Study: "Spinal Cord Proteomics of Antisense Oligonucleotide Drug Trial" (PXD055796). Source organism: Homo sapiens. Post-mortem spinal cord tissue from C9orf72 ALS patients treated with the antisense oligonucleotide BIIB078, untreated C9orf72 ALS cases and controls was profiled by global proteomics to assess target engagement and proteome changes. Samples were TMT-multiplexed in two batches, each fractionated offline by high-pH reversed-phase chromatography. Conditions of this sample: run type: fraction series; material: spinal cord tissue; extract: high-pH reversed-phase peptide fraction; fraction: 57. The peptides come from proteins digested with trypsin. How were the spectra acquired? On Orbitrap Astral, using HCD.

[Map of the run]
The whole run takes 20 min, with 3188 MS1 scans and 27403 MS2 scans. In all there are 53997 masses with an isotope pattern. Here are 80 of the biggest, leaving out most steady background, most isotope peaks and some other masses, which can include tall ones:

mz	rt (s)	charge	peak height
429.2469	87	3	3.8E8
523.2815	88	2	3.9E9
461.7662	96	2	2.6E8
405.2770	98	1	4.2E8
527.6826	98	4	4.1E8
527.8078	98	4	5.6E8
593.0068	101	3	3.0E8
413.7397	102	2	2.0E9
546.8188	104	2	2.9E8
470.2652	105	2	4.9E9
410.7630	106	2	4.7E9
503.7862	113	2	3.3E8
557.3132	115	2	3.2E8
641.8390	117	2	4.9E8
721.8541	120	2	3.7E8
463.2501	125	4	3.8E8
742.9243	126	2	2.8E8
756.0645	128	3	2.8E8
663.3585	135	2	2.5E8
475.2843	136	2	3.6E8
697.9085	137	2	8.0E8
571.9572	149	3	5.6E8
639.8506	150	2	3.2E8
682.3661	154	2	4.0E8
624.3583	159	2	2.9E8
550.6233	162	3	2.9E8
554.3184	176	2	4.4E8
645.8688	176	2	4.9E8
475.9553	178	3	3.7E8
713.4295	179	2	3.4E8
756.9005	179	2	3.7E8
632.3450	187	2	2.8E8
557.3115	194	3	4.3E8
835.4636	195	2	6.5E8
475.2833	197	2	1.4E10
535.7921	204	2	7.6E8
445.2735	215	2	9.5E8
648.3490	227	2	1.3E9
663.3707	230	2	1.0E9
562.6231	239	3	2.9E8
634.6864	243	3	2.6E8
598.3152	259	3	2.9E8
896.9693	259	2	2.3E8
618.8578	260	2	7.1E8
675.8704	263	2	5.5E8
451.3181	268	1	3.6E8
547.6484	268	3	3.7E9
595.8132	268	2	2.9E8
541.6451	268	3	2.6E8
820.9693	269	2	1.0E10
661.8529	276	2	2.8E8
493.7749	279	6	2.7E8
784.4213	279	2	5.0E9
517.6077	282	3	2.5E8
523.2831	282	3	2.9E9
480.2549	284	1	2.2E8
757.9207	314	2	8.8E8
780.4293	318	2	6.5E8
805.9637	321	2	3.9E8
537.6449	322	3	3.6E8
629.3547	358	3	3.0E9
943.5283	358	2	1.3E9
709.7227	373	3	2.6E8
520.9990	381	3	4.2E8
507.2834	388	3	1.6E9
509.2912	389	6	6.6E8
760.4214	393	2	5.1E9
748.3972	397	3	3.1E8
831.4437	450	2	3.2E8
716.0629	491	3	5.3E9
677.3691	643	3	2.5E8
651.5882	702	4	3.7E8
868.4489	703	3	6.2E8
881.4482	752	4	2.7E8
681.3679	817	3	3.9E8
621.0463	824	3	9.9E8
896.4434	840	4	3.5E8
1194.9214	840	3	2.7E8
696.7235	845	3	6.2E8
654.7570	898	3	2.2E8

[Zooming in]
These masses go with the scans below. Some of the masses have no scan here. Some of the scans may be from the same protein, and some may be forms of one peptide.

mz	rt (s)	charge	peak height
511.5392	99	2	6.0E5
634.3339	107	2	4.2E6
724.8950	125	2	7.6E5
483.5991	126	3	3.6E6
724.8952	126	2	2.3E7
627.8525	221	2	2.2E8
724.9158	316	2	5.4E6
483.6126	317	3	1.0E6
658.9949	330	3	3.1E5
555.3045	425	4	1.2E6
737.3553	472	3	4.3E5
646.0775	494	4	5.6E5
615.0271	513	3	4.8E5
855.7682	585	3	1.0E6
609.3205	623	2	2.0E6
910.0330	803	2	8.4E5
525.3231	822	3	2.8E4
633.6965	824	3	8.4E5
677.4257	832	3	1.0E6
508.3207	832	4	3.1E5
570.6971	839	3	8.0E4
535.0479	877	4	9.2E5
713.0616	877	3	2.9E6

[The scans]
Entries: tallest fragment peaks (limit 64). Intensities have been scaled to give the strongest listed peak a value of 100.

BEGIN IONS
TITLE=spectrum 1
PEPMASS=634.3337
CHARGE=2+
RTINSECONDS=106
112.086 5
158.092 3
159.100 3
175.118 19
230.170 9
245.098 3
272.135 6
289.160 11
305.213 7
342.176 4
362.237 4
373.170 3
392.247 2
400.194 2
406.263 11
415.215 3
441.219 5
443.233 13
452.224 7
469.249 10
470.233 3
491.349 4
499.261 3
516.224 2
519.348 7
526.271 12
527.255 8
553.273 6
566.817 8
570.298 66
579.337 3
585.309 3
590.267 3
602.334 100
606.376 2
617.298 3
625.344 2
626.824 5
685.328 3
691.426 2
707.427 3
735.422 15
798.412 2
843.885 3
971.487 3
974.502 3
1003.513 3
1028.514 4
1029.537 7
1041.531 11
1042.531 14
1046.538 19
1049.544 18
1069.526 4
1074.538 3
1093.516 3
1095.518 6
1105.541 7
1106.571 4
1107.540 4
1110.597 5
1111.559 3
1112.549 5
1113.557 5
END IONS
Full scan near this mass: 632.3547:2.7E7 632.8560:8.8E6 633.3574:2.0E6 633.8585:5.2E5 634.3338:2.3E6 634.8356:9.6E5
Annotation:
175.118	y1+ +R
289.160	y2+ +N
406.263	b1+ +(tmtpro)-T
519.348	b2+ +L
735.422	b4+ +DT
158.092	y1-NH3+
272.135	y2-NH3+
469.249	y4-CH4SO+
516.224	y4-NH3+
570.298	y5-CH4SO+
685.328	y6-CH4SO+
798.412	y7-CH4SO+
491.349	a2+
606.376	a3+
707.427	a4+
602.334	precursor-CH4SO++
112.086	immonium R-NH3
305.213	whole tag
Shortlist: {"(tmtpro)-TLDTPM(ox)NR": "70%", "(tmtpro)-TLDTP(ox)MNR": "30%"}
Source protein: Dihydropteridine reductase (QDPR, P09417)

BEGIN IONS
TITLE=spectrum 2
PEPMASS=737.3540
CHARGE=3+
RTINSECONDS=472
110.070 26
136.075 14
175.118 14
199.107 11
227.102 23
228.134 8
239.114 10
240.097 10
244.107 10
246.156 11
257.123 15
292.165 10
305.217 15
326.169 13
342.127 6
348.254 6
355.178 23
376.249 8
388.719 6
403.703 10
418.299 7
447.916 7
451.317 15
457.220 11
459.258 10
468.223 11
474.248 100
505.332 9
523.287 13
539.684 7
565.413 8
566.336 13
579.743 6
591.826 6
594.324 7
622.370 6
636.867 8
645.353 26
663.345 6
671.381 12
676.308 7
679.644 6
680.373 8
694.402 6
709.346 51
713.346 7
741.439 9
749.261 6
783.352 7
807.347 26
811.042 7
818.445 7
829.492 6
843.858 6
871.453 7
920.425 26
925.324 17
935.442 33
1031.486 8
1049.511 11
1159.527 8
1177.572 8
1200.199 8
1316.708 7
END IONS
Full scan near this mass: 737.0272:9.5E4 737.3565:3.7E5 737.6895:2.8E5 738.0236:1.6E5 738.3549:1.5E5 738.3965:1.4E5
Annotation:
175.118	y1+ +R
474.248	y4+ +PAM
676.308	y6+ +SD
807.347	y7+ +M
920.425	y8+ +I
376.249	b1+ +(tmtpro)-A
523.287	b2+ +M(ox)
594.324	b3+ +A
709.346	b4+ +D
935.442	b6+ +PE
457.220	y4-NH3+
1159.527	y10-NH3+
645.353	b4-CH4SO+
348.254	a1+
566.336	a3+
326.169	int PEV
342.127	int DPE
Shortlist: {"(tmtpro)-AM(ox)ADPEVQQIMSDPAMR": "99%"}
Source protein: Stress-induced-phosphoprotein 1 (STIP1, P31948)

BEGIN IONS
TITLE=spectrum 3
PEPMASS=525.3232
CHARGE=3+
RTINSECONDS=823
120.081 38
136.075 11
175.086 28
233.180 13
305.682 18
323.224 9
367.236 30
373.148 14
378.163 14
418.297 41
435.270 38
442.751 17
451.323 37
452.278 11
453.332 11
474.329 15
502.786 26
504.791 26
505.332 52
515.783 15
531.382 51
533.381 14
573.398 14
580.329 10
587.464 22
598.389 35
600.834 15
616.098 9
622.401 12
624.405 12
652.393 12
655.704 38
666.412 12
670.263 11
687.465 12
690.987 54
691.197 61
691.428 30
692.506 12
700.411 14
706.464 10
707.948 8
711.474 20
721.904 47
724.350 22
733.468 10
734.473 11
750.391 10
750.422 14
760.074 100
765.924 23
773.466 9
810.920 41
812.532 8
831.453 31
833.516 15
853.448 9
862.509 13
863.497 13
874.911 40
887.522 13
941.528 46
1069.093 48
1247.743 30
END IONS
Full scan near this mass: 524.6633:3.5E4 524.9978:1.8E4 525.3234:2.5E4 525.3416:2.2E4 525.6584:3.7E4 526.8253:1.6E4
Annotation:
451.323	y1+ +K(tmtpro)
598.389	y2+ +F
711.474	y3+ +L
418.297	b1+ +(tmtpro)-L
505.332	b2+ +S
863.497	b5+ +FPN
624.405	a3+
120.081	immonium F
Shortlist: {"(tmtpro)-LSFPNLFK(tmtpro)": "99%"}
Source protein: AP-5 complex subunit zeta-1 (AP5Z1, O43299)

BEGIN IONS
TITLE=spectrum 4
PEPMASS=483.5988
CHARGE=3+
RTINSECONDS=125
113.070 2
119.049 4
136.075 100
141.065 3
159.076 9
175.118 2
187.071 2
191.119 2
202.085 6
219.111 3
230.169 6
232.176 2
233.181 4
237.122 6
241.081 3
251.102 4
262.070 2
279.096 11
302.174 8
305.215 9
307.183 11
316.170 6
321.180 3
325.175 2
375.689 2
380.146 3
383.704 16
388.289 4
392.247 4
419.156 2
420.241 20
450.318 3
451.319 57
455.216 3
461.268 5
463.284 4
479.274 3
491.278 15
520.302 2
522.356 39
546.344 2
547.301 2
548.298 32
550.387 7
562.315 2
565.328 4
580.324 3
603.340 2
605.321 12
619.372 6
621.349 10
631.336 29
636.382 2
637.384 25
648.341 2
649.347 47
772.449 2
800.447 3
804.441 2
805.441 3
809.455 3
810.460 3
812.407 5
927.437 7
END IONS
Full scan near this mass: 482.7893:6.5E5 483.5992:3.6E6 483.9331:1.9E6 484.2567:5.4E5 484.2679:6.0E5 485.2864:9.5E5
Annotation:
451.319	y1+ +K(tmtpro)
522.356	y2+ +A
637.384	y3+ +D
800.447	y4+ +Y
420.241	b1+ +(tmtpro)-N(deam)
491.278	b2+ +A
548.298	b3+ +G
649.347	b4+ +T
812.407	b5+ +Y
927.437	b6+ +D
619.372	y3-H2O+
631.336	b4-H2O+
392.247	a1+
463.284	a2+
520.302	a3+
621.349	a4+
141.065	int GT-H2O
159.076	int GT
187.071	int DA
251.102	int YD-CO
279.096	int YD
380.146	int TYD
136.075	immonium Y
305.215	whole tag
Shortlist: {"(tmtpro)-N(deam)AGTYDAK(tmtpro)": "99%"}
Source protein: Tubulin polymerization-promoting protein family member 3 (TPPP3, Q9BW30)

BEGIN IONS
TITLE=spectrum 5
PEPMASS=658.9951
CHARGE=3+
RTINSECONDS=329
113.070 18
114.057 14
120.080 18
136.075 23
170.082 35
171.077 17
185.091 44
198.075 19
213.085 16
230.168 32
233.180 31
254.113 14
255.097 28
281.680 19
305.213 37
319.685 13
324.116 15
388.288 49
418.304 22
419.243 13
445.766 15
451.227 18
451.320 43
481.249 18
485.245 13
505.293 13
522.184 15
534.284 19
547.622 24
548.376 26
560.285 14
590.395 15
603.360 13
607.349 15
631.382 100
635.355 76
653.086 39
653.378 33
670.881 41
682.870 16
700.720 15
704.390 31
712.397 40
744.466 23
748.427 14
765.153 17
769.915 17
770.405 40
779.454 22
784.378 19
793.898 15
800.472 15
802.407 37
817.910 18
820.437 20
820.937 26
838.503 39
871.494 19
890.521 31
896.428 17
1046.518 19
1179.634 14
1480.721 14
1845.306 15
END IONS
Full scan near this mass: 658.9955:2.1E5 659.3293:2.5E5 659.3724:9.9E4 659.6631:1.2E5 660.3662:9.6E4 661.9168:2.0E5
Annotation:
451.320	y1+ +K(tmtpro)
635.355	y8++
670.881	y9++ +A
114.057	b1+ +(ac)-A
185.091	b2+ +A
590.395	y2-NH3+
254.113	b3-H2O+
120.080	immonium F
305.213	whole tag
Shortlist: {"(ac)-AASTDM(ox)AGLEESFRK(tmtpro)": "90%"}
Source protein: Tubulin polymerization-promoting protein family member 3 (TPPP3, Q9BW30)

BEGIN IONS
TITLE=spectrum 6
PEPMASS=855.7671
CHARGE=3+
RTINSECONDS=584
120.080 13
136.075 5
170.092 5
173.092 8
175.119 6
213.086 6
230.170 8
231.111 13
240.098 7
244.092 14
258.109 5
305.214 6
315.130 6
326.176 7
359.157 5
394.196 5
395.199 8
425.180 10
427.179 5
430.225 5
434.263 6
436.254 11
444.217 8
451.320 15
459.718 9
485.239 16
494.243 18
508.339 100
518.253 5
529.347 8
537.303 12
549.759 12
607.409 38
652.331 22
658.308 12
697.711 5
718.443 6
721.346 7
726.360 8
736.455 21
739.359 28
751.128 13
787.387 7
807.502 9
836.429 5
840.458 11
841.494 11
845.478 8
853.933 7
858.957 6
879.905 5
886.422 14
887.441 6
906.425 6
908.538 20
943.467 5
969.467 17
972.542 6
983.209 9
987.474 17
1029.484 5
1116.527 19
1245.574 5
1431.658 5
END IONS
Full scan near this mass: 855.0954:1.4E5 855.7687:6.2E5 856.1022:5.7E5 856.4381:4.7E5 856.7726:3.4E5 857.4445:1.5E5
Annotation:
451.320	y1+ +K(tmtpro)
508.339	y2+ +G
607.409	y3+ +V
736.455	y4+ +E
807.502	y5+ +A
908.538	y6+ +T
840.458	y13++
436.254	b1+ +(tmtpro)-M
537.303	b2+ +T
652.331	b3+ +D
739.359	b4+ +S
886.422	b5+ +F
987.474	b6+ +T
1116.527	b7+ +E
718.443	y4-H2O+
721.346	b4-H2O+
969.467	b6-H2O+
173.092	int TA
240.098	int EQ-H2O
244.092	int DQ
258.109	int EQ
315.130	int QAD
359.157	int TEQ
120.080	immonium F
305.214	whole tag
Shortlist: {"(tmtpro)-MTDSFTEQADQVTAEVGK(tmtpro)": "99%"}
Source protein: Dihydropteridine reductase (QDPR, P09417)

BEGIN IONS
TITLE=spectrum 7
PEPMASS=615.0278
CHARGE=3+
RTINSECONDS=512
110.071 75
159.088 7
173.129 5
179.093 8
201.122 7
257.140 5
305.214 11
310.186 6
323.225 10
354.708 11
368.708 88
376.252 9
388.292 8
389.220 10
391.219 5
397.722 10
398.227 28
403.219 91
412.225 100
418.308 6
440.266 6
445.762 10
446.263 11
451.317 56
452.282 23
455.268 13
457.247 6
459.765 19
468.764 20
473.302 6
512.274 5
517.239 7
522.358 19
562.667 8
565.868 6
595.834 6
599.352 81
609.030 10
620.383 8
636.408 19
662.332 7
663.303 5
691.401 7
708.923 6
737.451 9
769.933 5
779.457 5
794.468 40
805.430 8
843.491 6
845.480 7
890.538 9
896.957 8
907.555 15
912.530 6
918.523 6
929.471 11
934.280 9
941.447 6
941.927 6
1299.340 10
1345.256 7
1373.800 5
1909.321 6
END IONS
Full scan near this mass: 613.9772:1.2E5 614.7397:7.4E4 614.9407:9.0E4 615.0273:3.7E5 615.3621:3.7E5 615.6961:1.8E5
Annotation:
451.317	y1+ +K(tmtpro)
522.358	y2+ +A
636.408	y3+ +N
737.451	y4+ +T
794.468	y5+ +G
907.555	y6+ +L
452.282	b1+ +(tmtpro)-F
599.352	b2+ +F
368.708	b3++ +H
412.225	b4++ +S
468.764	b5++ +L
310.186	y3-NH3++
389.220	y5-NH3++
890.538	y6-NH3+
445.762	y6-NH3++
1373.800	y10-H2O+
805.430	b4-H2O+
403.219	b4-H2O++
918.523	b5-H2O+
459.765	b5-H2O++
609.030	precursor-H2O+++
173.129	int SL-CO
201.122	int SL
110.071	immonium H
305.214	whole tag
446.263	y6-NH3++ iso1
Shortlist: {"(tmtpro)-FFHSLLGTNAK(tmtpro)": "99%"}
Source protein: Histamine N-methyltransferase (HNMT, P50135)

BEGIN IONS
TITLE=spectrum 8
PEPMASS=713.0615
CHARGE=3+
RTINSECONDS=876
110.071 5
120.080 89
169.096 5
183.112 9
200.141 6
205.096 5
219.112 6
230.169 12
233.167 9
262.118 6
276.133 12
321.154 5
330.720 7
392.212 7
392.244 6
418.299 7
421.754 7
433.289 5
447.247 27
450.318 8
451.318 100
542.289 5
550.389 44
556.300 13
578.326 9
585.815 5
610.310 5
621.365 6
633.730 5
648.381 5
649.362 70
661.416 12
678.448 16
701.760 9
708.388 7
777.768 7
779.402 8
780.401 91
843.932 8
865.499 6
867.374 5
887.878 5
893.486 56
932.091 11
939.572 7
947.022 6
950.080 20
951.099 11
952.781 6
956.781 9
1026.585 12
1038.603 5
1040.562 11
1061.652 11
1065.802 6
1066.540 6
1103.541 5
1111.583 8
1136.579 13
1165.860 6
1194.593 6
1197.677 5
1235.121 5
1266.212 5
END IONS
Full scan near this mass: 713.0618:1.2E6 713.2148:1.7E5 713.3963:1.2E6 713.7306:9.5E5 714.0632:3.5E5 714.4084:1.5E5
Annotation:
451.318	y1+ +K(tmtpro)
550.389	y2+ +V
678.448	y3+ +Q
939.572	y6+ +GGF
1026.585	y7+ +S
392.244	b1+ +(tmtpro)-S
578.326	b2+ +W
649.362	b3+ +A
780.401	b4+ +M
893.486	b5+ +L
1040.562	b6+ +F
1111.583	b7+ +A
661.416	y3-NH3+
865.499	y5-NH3+
621.365	a3+
205.096	int GF
219.112	int FA
262.118	int GGF
276.133	int FQ
120.080	immonium F
Shortlist: {"(tmtpro)-SWAMLFASGGFQVK(tmtpro)": "99%"}
Source protein: Lambda-crystallin homolog (CRYL1, Q9Y2S2)

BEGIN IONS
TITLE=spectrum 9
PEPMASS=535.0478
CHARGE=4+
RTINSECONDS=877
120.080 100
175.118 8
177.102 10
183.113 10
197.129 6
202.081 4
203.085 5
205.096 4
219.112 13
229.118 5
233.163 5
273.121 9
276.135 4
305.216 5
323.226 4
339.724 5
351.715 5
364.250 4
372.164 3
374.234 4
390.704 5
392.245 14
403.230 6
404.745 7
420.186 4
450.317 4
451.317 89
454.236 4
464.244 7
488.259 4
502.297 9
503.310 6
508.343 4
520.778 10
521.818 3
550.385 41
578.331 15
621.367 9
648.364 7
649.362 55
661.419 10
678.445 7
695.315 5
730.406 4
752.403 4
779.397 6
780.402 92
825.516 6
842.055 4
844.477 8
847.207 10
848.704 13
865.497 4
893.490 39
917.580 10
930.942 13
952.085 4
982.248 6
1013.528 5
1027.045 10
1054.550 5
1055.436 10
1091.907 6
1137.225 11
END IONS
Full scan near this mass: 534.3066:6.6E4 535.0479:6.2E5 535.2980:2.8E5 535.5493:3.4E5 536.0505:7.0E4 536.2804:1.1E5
Same neutral mass as scan 8, in a different charge state and at about the same time. The peaks in common include scan 8's b1+, b2+, b3+, b4+, b5+, y1+, y2+ and y3+.
Annotation:
451.317	y1+ +K(tmtpro)
550.385	y2+ +V
678.445	y3+ +Q
339.724	y3++
825.516	y4+ +F
392.245	b1+ +(tmtpro)-S
578.331	b2+ +W
649.362	b3+ +A
780.402	b4+ +M
893.490	b5+ +L
661.419	y3-NH3+
404.745	y4-NH3++
865.497	y5-NH3+
364.250	a1+
621.367	a3+
752.403	a4+
177.102	int GF-CO
202.081	int SGG
203.085	int AM
205.096	int GF
219.112	int FA
273.121	int ASGG
276.135	int FQ
120.080	immonium F
305.216	whole tag
Shortlist: {"(tmtpro)-SWAMLFASGGFQVK(tmtpro)": "99%"}
Source protein: Lambda-crystallin homolog (CRYL1, Q9Y2S2)

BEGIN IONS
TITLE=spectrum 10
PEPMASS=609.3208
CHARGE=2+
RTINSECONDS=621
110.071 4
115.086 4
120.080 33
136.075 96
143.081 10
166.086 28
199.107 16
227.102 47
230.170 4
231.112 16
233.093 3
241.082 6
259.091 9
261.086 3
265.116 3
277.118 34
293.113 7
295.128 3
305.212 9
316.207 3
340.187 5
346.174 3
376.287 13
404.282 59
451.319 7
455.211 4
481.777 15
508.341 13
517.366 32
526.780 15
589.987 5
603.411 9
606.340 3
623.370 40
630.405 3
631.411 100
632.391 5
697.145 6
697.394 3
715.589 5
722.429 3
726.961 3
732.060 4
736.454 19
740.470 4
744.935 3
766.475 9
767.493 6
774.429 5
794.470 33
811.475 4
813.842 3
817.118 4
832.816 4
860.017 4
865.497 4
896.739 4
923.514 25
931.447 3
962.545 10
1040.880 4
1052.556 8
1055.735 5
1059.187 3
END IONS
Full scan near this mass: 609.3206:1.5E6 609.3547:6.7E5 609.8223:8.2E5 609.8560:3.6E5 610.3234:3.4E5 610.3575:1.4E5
Annotation:
166.086	y1+ +F
295.128	y2+ +E
404.282	b1+ +(tmtpro)-V
517.366	b2+ +I
631.411	b3+ +N
794.470	b4+ +Y
923.514	b5+ +E
1052.556	b6+ +E
277.118	y2-H2O+
376.287	a1+
603.411	a3+
766.475	a4+
241.082	int EE-H2O
259.091	int EE
265.116	int YE-CO
293.113	int YE
120.080	immonium F
136.075	immonium Y
305.212	whole tag
Shortlist: {"(tmtpro)-VINYEEF": "98%"}
Source protein: Tubulin polymerization-promoting protein family member 3 (TPPP3, Q9BW30)

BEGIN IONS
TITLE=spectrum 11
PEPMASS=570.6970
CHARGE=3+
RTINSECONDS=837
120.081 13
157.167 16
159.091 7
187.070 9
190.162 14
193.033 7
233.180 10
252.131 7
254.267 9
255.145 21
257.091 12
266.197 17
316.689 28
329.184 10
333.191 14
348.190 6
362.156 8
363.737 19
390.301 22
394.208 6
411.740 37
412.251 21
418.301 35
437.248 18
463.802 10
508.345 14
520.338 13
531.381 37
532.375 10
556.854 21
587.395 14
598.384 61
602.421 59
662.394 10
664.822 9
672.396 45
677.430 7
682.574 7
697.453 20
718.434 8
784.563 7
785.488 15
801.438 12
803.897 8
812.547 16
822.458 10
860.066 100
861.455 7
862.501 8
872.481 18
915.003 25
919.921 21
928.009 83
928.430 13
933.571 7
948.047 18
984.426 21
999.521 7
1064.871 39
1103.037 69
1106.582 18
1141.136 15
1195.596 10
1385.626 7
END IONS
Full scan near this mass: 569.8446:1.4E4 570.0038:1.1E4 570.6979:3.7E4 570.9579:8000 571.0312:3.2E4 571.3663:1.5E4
Annotation:
598.384	y2+ +FK(tmtpro)
697.453	y3+ +V
418.301	b1+ +(tmtpro)-L
531.381	b2+ +L
602.421	b3+ +A
812.547	b5+ +PL
390.301	a1+
784.563	a5+
120.081	immonium F
Shortlist: {"(tmtpro)-LLAPLNSVFK(tmtpro)": "99%"}
Source protein: Transforming growth factor-beta-induced protein ig-h3 (TGFBI, Q15582)

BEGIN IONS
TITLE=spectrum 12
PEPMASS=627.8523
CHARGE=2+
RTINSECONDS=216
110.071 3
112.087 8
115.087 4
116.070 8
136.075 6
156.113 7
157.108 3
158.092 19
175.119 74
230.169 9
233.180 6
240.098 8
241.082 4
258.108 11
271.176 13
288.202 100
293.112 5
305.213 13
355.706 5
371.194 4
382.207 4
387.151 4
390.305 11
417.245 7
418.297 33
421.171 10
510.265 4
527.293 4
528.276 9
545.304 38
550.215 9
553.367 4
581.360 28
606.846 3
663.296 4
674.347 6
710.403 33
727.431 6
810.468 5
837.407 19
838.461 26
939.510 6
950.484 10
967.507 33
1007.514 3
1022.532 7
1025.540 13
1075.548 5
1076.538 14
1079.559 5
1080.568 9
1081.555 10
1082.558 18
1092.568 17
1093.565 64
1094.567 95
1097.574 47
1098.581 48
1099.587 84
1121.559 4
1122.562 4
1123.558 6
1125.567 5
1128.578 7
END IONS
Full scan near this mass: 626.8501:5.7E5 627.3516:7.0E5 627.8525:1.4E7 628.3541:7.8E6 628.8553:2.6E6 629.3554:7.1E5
Annotation:
175.119	y1+ +R
288.202	y2+ +I
417.245	y3+ +E
545.304	y4+ +Q
674.347	y5+ +E
837.407	y6+ +Y
418.297	b1+ +(tmtpro)-L
581.360	b2+ +Y
710.403	b3+ +E
838.461	b4+ +Q
967.507	b5+ +E
157.108	y1-H2O+
158.092	y1-NH3+
271.176	y2-NH3+
527.293	y4-H2O+
528.276	y4-NH3+
950.484	b5-NH3+
390.305	a1+
553.367	a2+
810.468	a4+
939.510	a5+
240.098	int EQ-H2O
258.108	int EQ
293.112	int YE
371.194	int QEI
387.151	int EQE
421.171	int YEQ
550.215	int YEQE
112.087	immonium R-NH3
136.075	immonium Y
305.213	whole tag
Shortlist: {"(tmtpro)-LYEQEIR": "70%"}

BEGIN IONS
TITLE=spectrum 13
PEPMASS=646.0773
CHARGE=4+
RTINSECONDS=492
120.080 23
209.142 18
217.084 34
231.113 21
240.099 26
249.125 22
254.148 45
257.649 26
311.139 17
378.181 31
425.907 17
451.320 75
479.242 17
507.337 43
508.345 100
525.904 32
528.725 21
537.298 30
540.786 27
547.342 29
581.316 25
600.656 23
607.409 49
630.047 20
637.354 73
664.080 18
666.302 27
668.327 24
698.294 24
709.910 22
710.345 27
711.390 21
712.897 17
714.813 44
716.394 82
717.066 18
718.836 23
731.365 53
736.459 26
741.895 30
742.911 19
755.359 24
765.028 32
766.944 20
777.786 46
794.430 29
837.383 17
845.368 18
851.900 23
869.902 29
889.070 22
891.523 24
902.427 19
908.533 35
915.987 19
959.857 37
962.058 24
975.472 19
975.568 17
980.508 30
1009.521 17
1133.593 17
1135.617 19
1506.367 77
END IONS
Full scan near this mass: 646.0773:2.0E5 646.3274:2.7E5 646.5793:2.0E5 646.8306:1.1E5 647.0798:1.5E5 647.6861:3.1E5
Against scan 6, this peptide measures about 16.00 Da heavier. The peaks in common include scan 6's y1+, y2+, y3+, y4+ and y6+. Moved by the same mass: that scan's b3+ to 668.327, b4+ to 755.359, b5+ to 902.427.
Annotation:
451.320	y1+ +K(tmtpro)
508.345	y2+ +G
607.409	y3+ +V
736.459	y4+ +E
908.533	y6+ +TA
668.327	b3+ +(tmtpro)-M(ox)TD
755.359	b4+ +S
902.427	b5+ +F
891.523	y6-NH3+
716.394	y11-H2O++
120.080	immonium F
Shortlist: {"(tmtpro)-M(ox)TDSFTEQADQVTAEVGK(tmtpro)": "90%"}
Source protein: Dihydropteridine reductase (QDPR, P09417)

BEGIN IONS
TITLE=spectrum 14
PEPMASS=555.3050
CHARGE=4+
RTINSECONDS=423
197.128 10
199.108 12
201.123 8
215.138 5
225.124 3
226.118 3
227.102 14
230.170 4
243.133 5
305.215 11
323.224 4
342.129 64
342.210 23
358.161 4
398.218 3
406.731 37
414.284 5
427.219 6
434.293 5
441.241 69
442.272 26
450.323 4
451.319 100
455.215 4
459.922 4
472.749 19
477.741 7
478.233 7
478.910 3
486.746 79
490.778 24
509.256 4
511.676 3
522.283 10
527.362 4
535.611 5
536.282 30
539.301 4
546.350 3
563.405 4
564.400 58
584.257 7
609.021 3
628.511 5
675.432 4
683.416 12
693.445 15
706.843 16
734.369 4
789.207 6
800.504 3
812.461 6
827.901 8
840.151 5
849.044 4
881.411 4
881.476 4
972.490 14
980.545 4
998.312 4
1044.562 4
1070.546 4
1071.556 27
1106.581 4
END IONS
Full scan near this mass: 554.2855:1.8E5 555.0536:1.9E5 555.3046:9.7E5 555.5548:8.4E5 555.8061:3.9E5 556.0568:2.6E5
Annotation:
451.319	y1+ +K(tmtpro)
564.400	y2+ +L
693.445	y3+ +E
442.272	b1+ +(tmtpro)-H
683.416	b3+ +IQ
342.210	b3++
812.461	b4+ +E
406.731	b4++
972.490	b5+ +C(cam)
486.746	b5++
1071.556	b6+ +V
536.282	b6++
706.843	b9++ +PED
827.901	b11++ +LE
434.293	y1-NH3+
675.432	y3-H2O+
398.218	b4-NH3++
477.741	b5-H2O++
478.233	b5-NH3++
414.284	a1+
527.362	a2+
197.128	int VP
199.108	int PE-CO
215.138	int LE-CO
225.124	int LE-H2O
227.102	int PE
243.133	int LE
342.129	int PED
358.161	int EDL
455.215	int PEDL
584.257	int PEDLE
305.215	whole tag
Shortlist: {"(tmtpro)-HIQEC(cam)VPEDLELK(tmtpro)": "99%"}
Source protein: Lambda-crystallin homolog (CRYL1, Q9Y2S2)

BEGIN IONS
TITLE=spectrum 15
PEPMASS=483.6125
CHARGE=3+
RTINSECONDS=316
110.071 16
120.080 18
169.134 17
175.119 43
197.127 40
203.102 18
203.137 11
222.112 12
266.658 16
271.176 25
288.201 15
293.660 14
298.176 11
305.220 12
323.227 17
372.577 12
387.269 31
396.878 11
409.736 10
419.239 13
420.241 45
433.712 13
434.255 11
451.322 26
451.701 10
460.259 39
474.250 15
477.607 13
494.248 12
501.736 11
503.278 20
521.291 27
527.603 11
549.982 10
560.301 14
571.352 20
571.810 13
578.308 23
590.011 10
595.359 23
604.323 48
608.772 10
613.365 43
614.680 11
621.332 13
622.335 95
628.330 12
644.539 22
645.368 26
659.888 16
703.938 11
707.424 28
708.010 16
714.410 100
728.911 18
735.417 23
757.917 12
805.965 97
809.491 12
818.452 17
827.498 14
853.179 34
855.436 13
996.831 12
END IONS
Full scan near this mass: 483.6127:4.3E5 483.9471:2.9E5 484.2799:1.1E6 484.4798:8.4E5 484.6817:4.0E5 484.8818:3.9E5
Annotation:
175.119	y1+ +R
288.201	y2+ +I
387.269	y3+ +V
613.365	y5+ +EP
714.410	y6+ +T
827.498	y7+ +L
420.241	b1+ +(tmtpro)-D
521.291	b2+ +T
622.335	b3+ +T
735.417	b4+ +L
271.176	y2-NH3+
595.359	y5-H2O+
809.491	y7-H2O+
503.278	b2-H2O+
604.323	b3-H2O+
818.452	b5-H2O+
707.424	a4+
477.607	precursor-H2O+++
169.134	int PV-CO
197.127	int PV
203.102	int TT
Shortlist: {"(tmtpro)-DTTLTEPVIR": "99%"}
Source protein: Serine/threonine-protein phosphatase 2A 56 kDa regulatory subunit alpha isoform (PPP2R5A, Q15172)

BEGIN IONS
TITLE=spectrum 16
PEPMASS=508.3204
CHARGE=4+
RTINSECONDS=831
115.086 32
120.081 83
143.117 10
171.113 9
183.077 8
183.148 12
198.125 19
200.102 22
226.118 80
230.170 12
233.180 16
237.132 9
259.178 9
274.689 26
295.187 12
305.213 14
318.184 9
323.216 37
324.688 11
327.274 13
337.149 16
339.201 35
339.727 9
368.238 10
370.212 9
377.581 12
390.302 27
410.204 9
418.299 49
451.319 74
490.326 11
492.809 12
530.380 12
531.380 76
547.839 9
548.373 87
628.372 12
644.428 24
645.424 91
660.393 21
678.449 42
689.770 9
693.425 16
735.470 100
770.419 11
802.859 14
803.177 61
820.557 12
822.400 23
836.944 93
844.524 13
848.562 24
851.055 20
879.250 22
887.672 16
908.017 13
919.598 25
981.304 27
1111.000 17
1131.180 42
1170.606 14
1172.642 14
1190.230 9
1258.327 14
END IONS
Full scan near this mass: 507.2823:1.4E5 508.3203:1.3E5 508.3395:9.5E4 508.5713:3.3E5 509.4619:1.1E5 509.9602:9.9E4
Annotation:
451.319	y1+ +K(tmtpro)
548.373	y2+ +P
274.689	y2++
645.424	y3+ +P
323.216	y3++
418.299	b1+ +(tmtpro)-L
531.380	b2+ +L
678.449	b3+ +F
735.470	b4+ +G
848.562	b5+ +I
919.598	b6+ +A
390.302	a1+
820.557	a5+
143.117	int GI-CO
171.113	int GI
198.125	int QP-CO
200.102	int AQ
226.118	int QP
339.201	int PQL
120.081	immonium F
305.213	whole tag
Shortlist: {"(tmtpro)-LLFGIAQPQLPPK(tmtpro)": "99%"}
Source protein: GPI-anchor transamidase component PIGS (PIGS, Q96S52)

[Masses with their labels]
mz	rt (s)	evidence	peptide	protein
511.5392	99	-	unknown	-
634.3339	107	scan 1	(tmtpro)-TLDTPM(ox)NR (site uncertain)	QDPR
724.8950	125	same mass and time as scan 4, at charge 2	(tmtpro)-N(deam)AGTYDAK(tmtpro)	TPPP3
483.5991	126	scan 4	(tmtpro)-N(deam)AGTYDAK(tmtpro)	TPPP3
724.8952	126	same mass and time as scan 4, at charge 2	(tmtpro)-N(deam)AGTYDAK(tmtpro)	TPPP3
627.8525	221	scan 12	(tmtpro)-LYEQEIR (uncertain)	-
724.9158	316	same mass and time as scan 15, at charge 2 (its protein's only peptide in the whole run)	(tmtpro)-DTTLTEPVIR	PPP2R5A (rests on one peptide)
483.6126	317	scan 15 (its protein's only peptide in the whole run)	(tmtpro)-DTTLTEPVIR	PPP2R5A (rests on one peptide)
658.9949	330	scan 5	(ac)-AASTDM(ox)AGLEESFRK(tmtpro)	TPPP3
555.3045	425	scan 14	(tmtpro)-HIQEC(cam)VPEDLELK(tmtpro)	CRYL1
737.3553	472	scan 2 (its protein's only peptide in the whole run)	(tmtpro)-AM(ox)ADPEVQQIMSDPAMR	STIP1 (rests on one peptide)
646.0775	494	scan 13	(tmtpro)-M(ox)TDSFTEQADQVTAEVGK(tmtpro)	QDPR
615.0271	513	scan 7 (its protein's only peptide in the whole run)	(tmtpro)-FFHSLLGTNAK(tmtpro)	HNMT (rests on one peptide)
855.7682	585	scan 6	(tmtpro)-MTDSFTEQADQVTAEVGK(tmtpro)	QDPR
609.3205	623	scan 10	(tmtpro)-VINYEEF	TPPP3
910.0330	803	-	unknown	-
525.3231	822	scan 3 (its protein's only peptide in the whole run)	(tmtpro)-LSFPNLFK(tmtpro)	AP5Z1 (rests on one peptide)
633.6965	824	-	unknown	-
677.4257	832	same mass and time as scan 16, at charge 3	(tmtpro)-LLFGIAQPQLPPK(tmtpro)	PIGS
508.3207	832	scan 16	(tmtpro)-LLFGIAQPQLPPK(tmtpro)	PIGS
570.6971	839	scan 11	(tmtpro)-LLAPLNSVFK(tmtpro)	TGFBI
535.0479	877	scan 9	(tmtpro)-SWAMLFASGGFQVK(tmtpro)	CRYL1
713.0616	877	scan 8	(tmtpro)-SWAMLFASGGFQVK(tmtpro)	CRYL1

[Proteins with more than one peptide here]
- Scans 1, 6 and 13: 2 peptides of Dihydropteridine reductase (QDPR, P09417). These scans cover residues 56-73 and 184-191 of its 244 residues.
- Scans 4, 5 and 10: 3 peptides of Tubulin polymerization-promoting protein family member 3 (TPPP3, Q9BW30). These scans cover residues 2-16, 69-75 and 166-173 of its 176 residues.
- Scans 8, 9 and 14: 2 peptides of Lambda-crystallin homolog (CRYL1, Q9Y2S2). These scans cover residues 20-33 and 90-102 of its 319 residues.